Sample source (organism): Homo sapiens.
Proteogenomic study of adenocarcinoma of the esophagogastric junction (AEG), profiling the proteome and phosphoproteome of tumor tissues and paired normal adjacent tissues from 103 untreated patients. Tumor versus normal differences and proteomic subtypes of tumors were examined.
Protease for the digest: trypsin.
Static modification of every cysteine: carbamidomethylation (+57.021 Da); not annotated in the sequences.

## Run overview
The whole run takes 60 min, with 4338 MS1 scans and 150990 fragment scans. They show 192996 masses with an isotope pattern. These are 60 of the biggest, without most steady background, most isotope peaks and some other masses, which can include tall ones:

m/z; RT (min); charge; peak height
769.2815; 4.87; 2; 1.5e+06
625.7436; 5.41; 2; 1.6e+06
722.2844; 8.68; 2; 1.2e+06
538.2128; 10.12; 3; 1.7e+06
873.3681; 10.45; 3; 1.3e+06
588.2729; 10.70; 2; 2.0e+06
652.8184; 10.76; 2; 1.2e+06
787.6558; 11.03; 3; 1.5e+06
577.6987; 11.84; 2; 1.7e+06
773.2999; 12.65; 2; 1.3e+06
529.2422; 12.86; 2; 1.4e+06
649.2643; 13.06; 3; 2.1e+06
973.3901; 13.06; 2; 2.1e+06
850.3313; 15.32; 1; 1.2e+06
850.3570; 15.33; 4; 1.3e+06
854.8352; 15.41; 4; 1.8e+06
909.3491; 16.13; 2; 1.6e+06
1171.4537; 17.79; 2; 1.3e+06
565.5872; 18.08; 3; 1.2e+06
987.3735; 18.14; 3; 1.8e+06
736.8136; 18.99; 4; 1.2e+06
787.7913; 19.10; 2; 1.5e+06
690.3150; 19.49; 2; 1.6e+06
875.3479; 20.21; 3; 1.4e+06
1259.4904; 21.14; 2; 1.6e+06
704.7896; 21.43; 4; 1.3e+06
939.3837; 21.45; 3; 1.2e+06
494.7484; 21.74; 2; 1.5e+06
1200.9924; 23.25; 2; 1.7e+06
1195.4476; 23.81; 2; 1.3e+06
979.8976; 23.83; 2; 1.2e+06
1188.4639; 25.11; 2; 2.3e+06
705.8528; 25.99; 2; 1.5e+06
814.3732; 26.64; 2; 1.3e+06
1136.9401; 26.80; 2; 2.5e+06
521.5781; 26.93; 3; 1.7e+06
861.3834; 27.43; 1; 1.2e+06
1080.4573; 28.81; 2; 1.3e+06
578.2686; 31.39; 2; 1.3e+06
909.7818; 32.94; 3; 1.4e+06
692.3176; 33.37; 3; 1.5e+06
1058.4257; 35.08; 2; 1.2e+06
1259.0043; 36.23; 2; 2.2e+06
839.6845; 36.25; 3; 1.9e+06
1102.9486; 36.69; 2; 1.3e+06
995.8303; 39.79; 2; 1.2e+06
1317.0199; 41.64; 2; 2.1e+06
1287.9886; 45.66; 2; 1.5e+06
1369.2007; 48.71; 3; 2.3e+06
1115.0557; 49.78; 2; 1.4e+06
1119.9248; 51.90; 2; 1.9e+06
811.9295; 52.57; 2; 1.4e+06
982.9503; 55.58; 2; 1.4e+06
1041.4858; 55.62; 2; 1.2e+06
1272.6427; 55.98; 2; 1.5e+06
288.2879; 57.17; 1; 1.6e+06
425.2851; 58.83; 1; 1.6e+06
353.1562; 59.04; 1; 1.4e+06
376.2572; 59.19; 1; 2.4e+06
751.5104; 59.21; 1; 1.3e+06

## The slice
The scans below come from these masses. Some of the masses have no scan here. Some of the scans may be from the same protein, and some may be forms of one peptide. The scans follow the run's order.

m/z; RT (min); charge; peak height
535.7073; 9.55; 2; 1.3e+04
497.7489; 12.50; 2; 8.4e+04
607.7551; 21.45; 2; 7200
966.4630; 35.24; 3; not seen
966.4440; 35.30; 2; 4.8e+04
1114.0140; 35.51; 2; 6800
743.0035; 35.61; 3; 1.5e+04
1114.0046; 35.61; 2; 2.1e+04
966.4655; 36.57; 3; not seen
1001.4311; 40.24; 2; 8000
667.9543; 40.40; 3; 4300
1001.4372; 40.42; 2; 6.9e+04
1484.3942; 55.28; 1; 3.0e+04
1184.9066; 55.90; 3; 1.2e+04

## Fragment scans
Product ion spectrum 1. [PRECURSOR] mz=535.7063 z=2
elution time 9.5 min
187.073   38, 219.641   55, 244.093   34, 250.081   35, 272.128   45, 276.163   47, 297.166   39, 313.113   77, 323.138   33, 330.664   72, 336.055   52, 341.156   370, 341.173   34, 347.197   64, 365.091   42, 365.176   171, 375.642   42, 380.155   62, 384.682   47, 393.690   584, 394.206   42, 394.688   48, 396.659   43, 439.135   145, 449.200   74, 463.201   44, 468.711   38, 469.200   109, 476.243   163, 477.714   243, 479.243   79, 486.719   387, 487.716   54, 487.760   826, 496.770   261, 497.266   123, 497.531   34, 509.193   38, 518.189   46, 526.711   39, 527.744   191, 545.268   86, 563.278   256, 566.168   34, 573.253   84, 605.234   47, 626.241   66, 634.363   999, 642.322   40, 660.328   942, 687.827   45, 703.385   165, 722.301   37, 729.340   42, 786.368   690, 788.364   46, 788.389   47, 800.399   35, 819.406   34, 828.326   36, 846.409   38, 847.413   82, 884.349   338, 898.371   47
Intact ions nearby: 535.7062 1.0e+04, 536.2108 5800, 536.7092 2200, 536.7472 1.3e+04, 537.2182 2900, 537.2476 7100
Fragment matches: {"y2 +TR": 276.163, "y3 +A": 347.197, "y4 +E": 476.243, "y5 +S": 563.278, "y6 +P": 660.328, "y6²⁺": 330.664, "y8 +GS[Phospho]": 884.349, "b2 +GE": 187.073, "b3 +G": 244.093, "y5-H2O": 545.268, "y6-H2O": 642.322, "y7-H3PO4": 729.340, "y7-H3PO4²⁺": 365.176, "y8-H3PO4": 786.368, "y8-H3PO4²⁺": 393.690, "b4-H3PO4": 313.113, "b7-H3PO4": 626.241, "precursor-H3PO4²⁺": 486.719, "precursor-H2O²⁺": 526.711}
ID: GEGS[Phospho]PSEATR - confident
Protein: Uncharacterized protein C6orf132 (C6orf132, Q5T0Z8)

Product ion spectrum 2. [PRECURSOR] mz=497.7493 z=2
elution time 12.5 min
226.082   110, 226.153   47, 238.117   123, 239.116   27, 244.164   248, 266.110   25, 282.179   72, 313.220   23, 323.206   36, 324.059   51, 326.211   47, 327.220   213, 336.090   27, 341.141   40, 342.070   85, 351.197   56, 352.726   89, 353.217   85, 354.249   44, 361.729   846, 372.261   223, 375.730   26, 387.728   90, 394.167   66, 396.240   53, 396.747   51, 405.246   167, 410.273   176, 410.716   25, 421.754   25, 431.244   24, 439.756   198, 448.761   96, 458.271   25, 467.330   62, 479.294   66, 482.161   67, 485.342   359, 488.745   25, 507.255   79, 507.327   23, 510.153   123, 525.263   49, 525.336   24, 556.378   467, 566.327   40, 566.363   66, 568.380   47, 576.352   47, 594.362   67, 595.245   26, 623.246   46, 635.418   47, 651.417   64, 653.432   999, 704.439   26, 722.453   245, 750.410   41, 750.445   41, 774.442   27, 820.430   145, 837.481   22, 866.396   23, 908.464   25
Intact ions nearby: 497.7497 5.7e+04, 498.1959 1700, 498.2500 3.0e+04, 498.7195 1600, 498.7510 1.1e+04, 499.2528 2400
Fragment matches: {"y2 +PK": 244.164, "y3 +K": 372.261, "y4 +L": 485.342, "y5 +A": 556.378, "y6 +P": 653.432, "y6²⁺": 327.220, "y7 +S[Phospho]": 820.430, "y7²⁺": 410.716, "b3 +SSS[Phospho]": 342.070, "b5 +PA": 510.153, "b6 +L": 623.246, "y2-H2O": 226.153, "y3-H2O": 354.249, "y4-H2O": 467.330, "y7-H3PO4": 722.453, "y7-H3PO4²⁺": 361.729, "y8-H3PO4²⁺": 405.246, "b3-H2O": 324.059, "b4-H3PO4": 341.141, "b6-H3PO4": 525.263, "b8-H3PO4": 750.410, "a5": 482.161, "a6": 595.245, "precursor-H3PO4²⁺": 448.761, "precursor-H2O²⁺": 488.745, "internal PAL": 282.179, "internal ALK": 313.220, "internal PALK": 410.273, "internal PALKP": 507.327}
ID: SSS[Phospho]PALKPK - confident
Protein: Uncharacterized protein C6orf132 (C6orf132, Q5T0Z8)

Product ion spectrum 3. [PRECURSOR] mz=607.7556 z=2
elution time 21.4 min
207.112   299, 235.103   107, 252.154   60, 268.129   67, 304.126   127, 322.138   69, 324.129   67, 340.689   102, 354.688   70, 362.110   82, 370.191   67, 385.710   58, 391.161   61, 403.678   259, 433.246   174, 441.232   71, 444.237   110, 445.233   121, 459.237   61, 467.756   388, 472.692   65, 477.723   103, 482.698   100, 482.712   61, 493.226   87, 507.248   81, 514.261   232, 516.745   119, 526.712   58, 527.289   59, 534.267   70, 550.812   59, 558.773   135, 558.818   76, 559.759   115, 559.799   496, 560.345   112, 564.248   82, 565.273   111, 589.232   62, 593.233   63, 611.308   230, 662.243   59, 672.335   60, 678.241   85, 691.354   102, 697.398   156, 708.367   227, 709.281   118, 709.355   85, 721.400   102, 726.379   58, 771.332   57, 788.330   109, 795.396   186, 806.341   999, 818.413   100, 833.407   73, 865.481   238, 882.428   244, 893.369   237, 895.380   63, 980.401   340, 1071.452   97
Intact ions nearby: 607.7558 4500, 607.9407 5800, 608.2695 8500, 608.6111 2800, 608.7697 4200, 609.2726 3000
Fragment matches: {"y4": 445.233, "y6 +PS[Phospho]": 709.281, "y7 +P": 806.341, "y7²⁺": 403.678, "y8 +S": 893.369, "y9 +S": 980.401, "y10²⁺ +F": 564.248, "b2 +SF": 235.103, "b3 +S": 322.138, "y5-H3PO4": 514.261, "y6-H3PO4": 611.308, "y7-H3PO4": 708.367, "y7-H2O": 788.330, "y7-H3PO4²⁺": 354.688, "y8-H3PO4": 795.396, "y9-H3PO4": 882.428, "b3-H2O": 304.126, "b4-H2O": 391.161, "a2": 207.112, "precursor-H3PO4²⁺": 558.773, "internal PPS[Phospho]": 362.110}
ID: SFSSPPS[Phospho]PSNK - probable
Protein: Uncharacterized protein C6orf132 (C6orf132, Q5T0Z8)

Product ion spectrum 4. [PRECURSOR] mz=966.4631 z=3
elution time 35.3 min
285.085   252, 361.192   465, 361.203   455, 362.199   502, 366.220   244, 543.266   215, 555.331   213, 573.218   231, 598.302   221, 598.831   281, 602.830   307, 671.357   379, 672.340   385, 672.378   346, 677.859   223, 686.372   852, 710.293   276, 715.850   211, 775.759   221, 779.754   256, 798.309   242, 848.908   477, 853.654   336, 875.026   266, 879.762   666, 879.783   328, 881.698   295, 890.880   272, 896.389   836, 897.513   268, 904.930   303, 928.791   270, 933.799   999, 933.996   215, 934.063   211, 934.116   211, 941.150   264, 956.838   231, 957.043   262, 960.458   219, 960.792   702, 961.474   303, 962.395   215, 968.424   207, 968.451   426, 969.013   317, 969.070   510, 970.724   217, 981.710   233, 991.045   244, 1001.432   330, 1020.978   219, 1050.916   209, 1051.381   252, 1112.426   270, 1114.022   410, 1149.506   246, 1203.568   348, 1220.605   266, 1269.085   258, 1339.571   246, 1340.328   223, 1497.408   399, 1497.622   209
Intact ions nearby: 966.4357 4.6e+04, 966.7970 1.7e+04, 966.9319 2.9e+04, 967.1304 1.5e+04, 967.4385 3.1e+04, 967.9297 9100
Fragment matches: {"y2 +WR": 361.203, "y5 +PVD": 672.340, "y11": 1203.568, "y18²⁺": 1001.432, "y20²⁺ +PK": 1114.022, "b6": 543.266, "b7 +K": 671.357, "b12²⁺": 602.830, "b17²⁺": 904.930, "b25²⁺": 1269.085, "precursor-H3PO4³⁺": 933.799, "precursor-H2O³⁺": 960.458, "precursor-NH3³⁺": 960.792}
ID: SSSPALKPKPNPPS[Phospho]PENTASSAPVDWR - likely; alternatively SSSPALKPKPNPPSPENTAS[Phospho]SAPVDWR - unlikely; alternatively SSSPALKPKPNPPSPENTASS[Phospho]APVDWR - unlikely
The fragments leave the site open.
Protein: Uncharacterized protein C6orf132 (C6orf132, Q5T0Z8)

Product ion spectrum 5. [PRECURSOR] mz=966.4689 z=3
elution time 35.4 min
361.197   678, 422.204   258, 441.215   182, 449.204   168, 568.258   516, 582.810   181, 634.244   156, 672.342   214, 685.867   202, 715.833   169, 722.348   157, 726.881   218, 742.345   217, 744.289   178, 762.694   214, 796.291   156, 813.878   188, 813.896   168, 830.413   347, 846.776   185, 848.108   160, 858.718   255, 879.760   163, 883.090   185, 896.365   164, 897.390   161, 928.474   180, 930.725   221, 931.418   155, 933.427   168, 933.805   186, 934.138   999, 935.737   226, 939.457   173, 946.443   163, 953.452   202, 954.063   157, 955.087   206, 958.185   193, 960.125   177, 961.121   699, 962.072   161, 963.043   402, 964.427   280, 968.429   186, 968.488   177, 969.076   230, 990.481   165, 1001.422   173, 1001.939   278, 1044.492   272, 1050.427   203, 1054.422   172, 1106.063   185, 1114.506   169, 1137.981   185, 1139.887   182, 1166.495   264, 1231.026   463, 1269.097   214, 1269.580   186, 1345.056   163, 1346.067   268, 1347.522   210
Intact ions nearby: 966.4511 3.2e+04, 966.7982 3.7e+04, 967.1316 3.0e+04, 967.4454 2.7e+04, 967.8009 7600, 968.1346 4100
Fragment matches: {"y2 +WR": 361.197, "y5 +PVD": 672.342, "y7 +SA": 830.413, "b25²⁺": 1269.097, "b14-H2O²⁺": 685.867, "precursor-H3PO4³⁺": 933.805}
ID: SSSPALKPKPNPPSPENTAS[Phospho]SAPVDWR - unlikely; alternatively SSSPALKPKPNPPS[Phospho]PENTASSAPVDWR - unlikely; alternatively SSS[Phospho]PALKPKPNPPSPENTASSAPVDWR - unlikely; alternatively S[Phospho]SSPALKPKPNPPSPENTASSAPVDWR - unlikely
The fragments leave the site open.
Protein: Uncharacterized protein C6orf132 (C6orf132, Q5T0Z8), if the peptide is right

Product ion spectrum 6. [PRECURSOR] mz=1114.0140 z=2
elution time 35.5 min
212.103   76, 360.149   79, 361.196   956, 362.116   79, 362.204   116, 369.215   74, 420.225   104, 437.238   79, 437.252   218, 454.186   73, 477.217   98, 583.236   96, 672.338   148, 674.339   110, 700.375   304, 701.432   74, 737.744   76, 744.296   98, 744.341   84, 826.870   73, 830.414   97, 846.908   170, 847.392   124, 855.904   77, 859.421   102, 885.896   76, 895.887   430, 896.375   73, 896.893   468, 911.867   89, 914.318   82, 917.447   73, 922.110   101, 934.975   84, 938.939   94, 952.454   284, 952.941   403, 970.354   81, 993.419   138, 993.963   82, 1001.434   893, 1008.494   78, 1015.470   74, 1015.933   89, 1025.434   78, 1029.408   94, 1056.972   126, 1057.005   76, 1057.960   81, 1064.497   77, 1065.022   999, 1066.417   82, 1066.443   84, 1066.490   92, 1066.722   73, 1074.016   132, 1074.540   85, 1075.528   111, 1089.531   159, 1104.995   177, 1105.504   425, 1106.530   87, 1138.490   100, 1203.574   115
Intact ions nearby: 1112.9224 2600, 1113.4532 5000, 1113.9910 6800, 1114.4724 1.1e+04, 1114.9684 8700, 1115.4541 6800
Fragment matches: {"y2 +WR": 361.196, "y5 +PVD": 672.338, "y7 +SA": 830.414, "y8 +S": 917.447, "y10 +TA": 1089.531, "y11 +N": 1203.574, "y16²⁺": 895.887, "y18²⁺ +PN": 1001.434, "b4": 437.252, "b10": 1138.490, "b16²⁺": 826.870, "y16-H3PO4²⁺": 846.908, "y18-H3PO4²⁺": 952.454, "y19-NH3²⁺": 1056.972, "b4-NH3": 420.225, "b7-H3PO4": 700.375, "precursor-H3PO4²⁺": 1065.022, "precursor-H2O²⁺": 1104.995, "precursor-NH3²⁺": 1105.504, "internal PN": 212.103}
ID: PKPNPPS[Phospho]PENTASSAPVDWR - confident
Protein: Uncharacterized protein C6orf132 (C6orf132, Q5T0Z8)

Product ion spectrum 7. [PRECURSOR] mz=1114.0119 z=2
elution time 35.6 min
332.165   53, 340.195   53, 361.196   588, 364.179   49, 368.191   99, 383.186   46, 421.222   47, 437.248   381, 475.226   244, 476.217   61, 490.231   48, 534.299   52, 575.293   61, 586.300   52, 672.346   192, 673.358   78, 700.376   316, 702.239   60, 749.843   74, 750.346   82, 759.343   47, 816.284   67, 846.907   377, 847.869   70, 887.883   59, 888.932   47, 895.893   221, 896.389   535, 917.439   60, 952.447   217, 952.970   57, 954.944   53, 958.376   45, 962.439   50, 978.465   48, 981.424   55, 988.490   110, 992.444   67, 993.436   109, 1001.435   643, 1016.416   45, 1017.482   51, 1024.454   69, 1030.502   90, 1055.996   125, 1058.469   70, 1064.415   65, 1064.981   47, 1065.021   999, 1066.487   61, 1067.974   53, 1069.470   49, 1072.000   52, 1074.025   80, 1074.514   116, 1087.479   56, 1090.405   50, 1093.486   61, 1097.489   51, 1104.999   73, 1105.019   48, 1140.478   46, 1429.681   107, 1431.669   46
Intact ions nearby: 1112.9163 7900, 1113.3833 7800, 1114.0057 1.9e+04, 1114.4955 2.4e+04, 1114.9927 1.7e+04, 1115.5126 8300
The same precursor as scan 6 and at about the same time. Recurring here: scan 6's b4, y2, y5, y8, y16²⁺ and y18²⁺.
Fragment matches: {"y2 +WR": 361.196, "y3 +D": 476.217, "y4 +V": 575.293, "y5 +P": 672.346, "y8 +SSA": 917.439, "y9 +A": 988.490, "y13": 1429.681, "y16²⁺ +PPS[Phospho]": 895.893, "y18²⁺ +PN": 1001.435, "b4": 437.248, "b5 +P": 534.299, "b9": 1024.454, "y14-H3PO4²⁺": 749.843, "y16-H3PO4²⁺": 846.907, "y18-H3PO4²⁺": 952.447, "y18-H2O²⁺": 992.444, "b7-H3PO4": 700.376, "precursor-H3PO4²⁺": 1065.021, "precursor-H2O²⁺": 1104.999, "internal KPN": 340.195, "y14-H3PO4²⁺ 13C": 750.346}
ID: PKPNPPS[Phospho]PENTASSAPVDWR - probable
Protein: Uncharacterized protein C6orf132 (C6orf132, Q5T0Z8)

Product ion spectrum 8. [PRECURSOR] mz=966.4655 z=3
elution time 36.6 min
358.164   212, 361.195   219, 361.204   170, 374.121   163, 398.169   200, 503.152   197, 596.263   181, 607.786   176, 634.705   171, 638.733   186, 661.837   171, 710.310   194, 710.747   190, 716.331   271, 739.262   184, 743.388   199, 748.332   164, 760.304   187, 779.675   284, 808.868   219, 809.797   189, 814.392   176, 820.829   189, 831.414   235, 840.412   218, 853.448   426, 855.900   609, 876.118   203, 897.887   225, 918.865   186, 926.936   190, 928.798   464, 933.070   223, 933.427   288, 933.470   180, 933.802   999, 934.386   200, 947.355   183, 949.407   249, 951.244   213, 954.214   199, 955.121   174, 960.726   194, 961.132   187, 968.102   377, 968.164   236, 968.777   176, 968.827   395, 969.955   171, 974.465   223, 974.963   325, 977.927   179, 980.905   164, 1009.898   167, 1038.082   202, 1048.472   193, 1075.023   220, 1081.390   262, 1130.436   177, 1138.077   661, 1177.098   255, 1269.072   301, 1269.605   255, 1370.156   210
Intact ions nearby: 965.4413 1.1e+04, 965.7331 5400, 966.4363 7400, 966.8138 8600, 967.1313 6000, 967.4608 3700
Fragment matches: {"y2 +WR": 361.195, "y6": 743.388, "y16²⁺": 855.900, "y21²⁺": 1138.077, "precursor-H3PO4³⁺": 933.802}
ID: S[Phospho]SSPALKPKPNPPSPENTASSAPVDWR - unlikely; alternatively SSS[Phospho]PALKPKPNPPSPENTASSAPVDWR - unlikely; alternatively SS[Phospho]SPALKPKPNPPSPENTASSAPVDWR - unlikely
The fragments leave the site open.
Protein: Uncharacterized protein C6orf132 (C6orf132, Q5T0Z8), if the peptide is right

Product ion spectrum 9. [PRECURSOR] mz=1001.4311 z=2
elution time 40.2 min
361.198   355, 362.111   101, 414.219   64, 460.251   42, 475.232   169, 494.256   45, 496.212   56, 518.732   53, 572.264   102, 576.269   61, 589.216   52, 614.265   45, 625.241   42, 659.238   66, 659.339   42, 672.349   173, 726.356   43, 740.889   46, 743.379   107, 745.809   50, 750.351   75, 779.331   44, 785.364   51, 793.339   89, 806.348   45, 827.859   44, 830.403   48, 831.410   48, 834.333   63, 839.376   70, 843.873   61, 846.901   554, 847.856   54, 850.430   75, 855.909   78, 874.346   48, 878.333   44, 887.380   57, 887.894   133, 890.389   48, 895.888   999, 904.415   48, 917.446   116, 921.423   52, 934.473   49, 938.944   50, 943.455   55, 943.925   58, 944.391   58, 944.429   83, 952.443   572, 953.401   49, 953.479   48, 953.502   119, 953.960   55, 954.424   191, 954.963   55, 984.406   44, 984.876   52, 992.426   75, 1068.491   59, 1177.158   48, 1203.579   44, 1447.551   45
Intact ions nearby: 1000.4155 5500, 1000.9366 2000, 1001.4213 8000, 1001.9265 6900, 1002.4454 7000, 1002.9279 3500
Relative to scan 7, this peptide measures about 225.16 Da lighter. Recurring here: that scan's y2, y5, y8 and y16²⁺.
Fragment matches: {"y2 +WR": 361.198, "y5 +PVD": 672.349, "y6 +A": 743.379, "y7 +S": 830.403, "y8 +S": 917.446, "y11 +NTA": 1203.579, "y16²⁺": 895.888, "y6-NH3": 726.356, "y16-H3PO4²⁺": 846.901, "y16-NH3²⁺": 887.380, "y17-H2O²⁺": 943.925, "y17-NH3²⁺": 944.391, "b5-H3PO4": 475.232, "precursor-H3PO4²⁺": 952.443, "precursor-H2O²⁺": 992.426, "internal PPS[Phospho]": 362.111, "y7 13C": 831.410, "y17-H2O²⁺ 13C": 944.429}
ID: PNPPS[Phospho]PENTASSAPVDWR - probable; alternatively PNPPSPENT[Phospho]ASSAPVDWR - unlikely
The fragments leave the site open.
Protein: Uncharacterized protein C6orf132 (C6orf132, Q5T0Z8)

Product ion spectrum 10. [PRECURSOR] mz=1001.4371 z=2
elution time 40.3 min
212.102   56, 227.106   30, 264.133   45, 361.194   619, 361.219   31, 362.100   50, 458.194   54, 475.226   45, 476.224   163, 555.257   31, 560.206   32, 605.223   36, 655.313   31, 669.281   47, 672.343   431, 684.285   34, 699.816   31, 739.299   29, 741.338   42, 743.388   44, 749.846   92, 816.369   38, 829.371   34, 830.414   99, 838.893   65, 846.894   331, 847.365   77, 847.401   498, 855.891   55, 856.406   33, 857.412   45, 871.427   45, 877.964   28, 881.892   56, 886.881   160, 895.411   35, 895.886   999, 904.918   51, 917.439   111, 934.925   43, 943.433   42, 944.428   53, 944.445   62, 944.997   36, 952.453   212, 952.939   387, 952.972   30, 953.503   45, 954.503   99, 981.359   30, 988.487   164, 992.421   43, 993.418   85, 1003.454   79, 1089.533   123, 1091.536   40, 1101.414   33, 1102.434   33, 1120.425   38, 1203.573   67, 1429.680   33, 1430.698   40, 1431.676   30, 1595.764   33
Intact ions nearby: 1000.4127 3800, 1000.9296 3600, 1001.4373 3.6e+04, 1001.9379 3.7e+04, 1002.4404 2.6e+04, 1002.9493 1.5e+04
Same precursor as scan 9 and at about the same time. The peaks in common include that scan's y2, y5, y6, y7, y8, y11 and y16²⁺.
Fragment matches: {"y2 +WR": 361.194, "y3 +D": 476.224, "y5 +PV": 672.343, "y6 +A": 743.388, "y7 +S": 830.414, "y8 +S": 917.439, "y9 +A": 988.487, "y10 +T": 1089.533, "y11 +N": 1203.573, "y13 +PE": 1429.680, "y15²⁺ +PS[Phospho]": 847.365, "y16²⁺ +P": 895.886, "b2 +PN": 212.102, "y5-NH3": 655.313, "y14-H3PO4²⁺": 749.846, "y15-H3PO4": 1595.764, "y16-H3PO4²⁺": 846.894, "y16-H2O²⁺": 886.881, "b5-H3PO4": 475.226, "precursor-H3PO4²⁺": 952.453, "precursor-H2O²⁺": 992.421, "y16-H3PO4²⁺ 13C": 847.401}
ID: PNPPS[Phospho]PENTASSAPVDWR - confident
Protein: Uncharacterized protein C6orf132 (C6orf132, Q5T0Z8)

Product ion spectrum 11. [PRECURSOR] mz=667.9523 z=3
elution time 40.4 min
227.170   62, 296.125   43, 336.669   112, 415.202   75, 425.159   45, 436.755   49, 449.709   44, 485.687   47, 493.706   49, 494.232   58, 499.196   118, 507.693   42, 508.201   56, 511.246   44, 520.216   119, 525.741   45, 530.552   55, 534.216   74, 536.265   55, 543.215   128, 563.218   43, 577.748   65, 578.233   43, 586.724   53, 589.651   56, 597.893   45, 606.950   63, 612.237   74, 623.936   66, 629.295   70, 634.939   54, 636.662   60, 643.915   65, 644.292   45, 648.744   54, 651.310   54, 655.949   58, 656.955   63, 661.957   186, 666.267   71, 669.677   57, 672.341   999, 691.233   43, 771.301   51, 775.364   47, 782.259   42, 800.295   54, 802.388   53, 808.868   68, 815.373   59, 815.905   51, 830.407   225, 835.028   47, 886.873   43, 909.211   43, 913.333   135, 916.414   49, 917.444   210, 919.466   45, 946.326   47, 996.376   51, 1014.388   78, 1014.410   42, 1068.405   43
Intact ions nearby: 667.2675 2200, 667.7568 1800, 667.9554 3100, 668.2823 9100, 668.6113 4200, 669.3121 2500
The same neutral mass as scan 9, in a different charge state and at about the same time. The peaks in common include scan 9's y5, y7 and y8.
Fragment matches: {"y5": 672.341, "y5²⁺": 336.669, "y7 +SA": 830.407, "y8 +S": 917.444, "b8": 913.333, "b9 +T": 1014.388, "y10-H2O²⁺": 536.265, "y16-H2O²⁺": 886.873, "b7-NH3": 782.259, "b8-H3PO4": 815.373, "b9-H3PO4": 916.414, "b9-H2O": 996.376, "b10-NH3": 1068.405, "precursor-H2O³⁺": 661.957}
ID: PNPPS[Phospho]PENTASSAPVDWR - probable
Protein: Uncharacterized protein C6orf132 (C6orf132, Q5T0Z8)

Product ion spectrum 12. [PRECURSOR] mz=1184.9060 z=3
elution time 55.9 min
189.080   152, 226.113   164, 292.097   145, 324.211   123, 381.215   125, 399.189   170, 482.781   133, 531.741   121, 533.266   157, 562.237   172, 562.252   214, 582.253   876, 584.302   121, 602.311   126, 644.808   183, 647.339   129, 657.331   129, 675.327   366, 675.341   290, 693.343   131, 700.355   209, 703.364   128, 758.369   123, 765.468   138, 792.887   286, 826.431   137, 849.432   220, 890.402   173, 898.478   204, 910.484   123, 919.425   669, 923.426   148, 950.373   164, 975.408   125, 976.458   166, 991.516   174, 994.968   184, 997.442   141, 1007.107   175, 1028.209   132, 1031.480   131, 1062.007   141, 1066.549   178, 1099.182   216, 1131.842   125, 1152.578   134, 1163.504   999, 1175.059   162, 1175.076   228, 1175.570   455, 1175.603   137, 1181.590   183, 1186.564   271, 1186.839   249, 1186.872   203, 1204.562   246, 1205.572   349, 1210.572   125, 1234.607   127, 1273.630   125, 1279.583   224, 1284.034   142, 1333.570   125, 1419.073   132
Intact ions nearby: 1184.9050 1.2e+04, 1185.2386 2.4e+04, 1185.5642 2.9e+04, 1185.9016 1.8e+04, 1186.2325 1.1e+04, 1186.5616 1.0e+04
Fragment matches: {"y10": 1163.504, "y10²⁺": 582.253, "y16²⁺": 919.425, "y21²⁺": 1175.076, "y22²⁺ +A": 1210.572, "y31³⁺": 1099.182, "b7": 602.311, "b8 +T": 703.364, "b13": 1204.562, "y10-H3PO4²⁺": 533.266, "b7-H2O": 584.302, "b13-H2O": 1186.564, "internal PSVDYI": 675.327, "y21²⁺ 13C": 1175.570, "b13 13C": 1205.572}
ID: SLGGSSLTETEAAPSLTLPSVDYIPQDS[Phospho]PTPSVR - unlikely; alternatively SLGGSSLTETEAAPSLTLPSVDYIPQDSPT[Phospho]PSVR - unlikely; alternatively SLGGSSLTETEAAPSLTLPSVDYIPQDSPTPS[Phospho]VR - unlikely
The fragments leave the site open.
Protein: Uncharacterized protein C6orf132 (C6orf132, Q5T0Z8), if the peptide is right

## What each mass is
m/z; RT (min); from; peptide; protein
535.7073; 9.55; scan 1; GEGS[Phospho]PSEATR; C6orf132
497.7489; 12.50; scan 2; SSS[Phospho]PALKPK; C6orf132
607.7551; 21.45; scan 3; SFSSPPS[Phospho]PSNK; C6orf132
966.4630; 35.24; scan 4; SSSPALKPKPNPPS[Phospho]PENTASSAPVDWR (site uncertain); C6orf132
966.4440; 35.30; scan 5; SSSPALKPKPNPPSPENTAS[Phospho]SAPVDWR (only a guess); C6orf132, if the peptide is right
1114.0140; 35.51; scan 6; PKPNPPS[Phospho]PENTASSAPVDWR; C6orf132
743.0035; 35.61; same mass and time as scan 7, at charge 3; PKPNPPS[Phospho]PENTASSAPVDWR; C6orf132
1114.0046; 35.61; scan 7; PKPNPPS[Phospho]PENTASSAPVDWR; C6orf132
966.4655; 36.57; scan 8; S[Phospho]SSPALKPKPNPPSPENTASSAPVDWR (only a guess); C6orf132, if the peptide is right
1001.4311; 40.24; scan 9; PNPPS[Phospho]PENTASSAPVDWR (site uncertain); C6orf132
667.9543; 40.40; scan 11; PNPPS[Phospho]PENTASSAPVDWR; C6orf132
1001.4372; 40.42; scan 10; PNPPS[Phospho]PENTASSAPVDWR; C6orf132
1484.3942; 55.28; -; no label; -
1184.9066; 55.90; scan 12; SLGGSSLTETEAAPSLTLPSVDYIPQDS[Phospho]PTPSVR (only a guess); C6orf132, if the peptide is right

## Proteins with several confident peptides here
- Scans 1, 2, 3, 4, 6, 7, 9, 10 and 11: 6 peptides of Uncharacterized protein C6orf132 (C6orf132, Q5T0Z8). These scans cover residues 436-462, 733-742 and 963-973 of its 1188 residues. Scans 5, 8 and 12 may belong here too.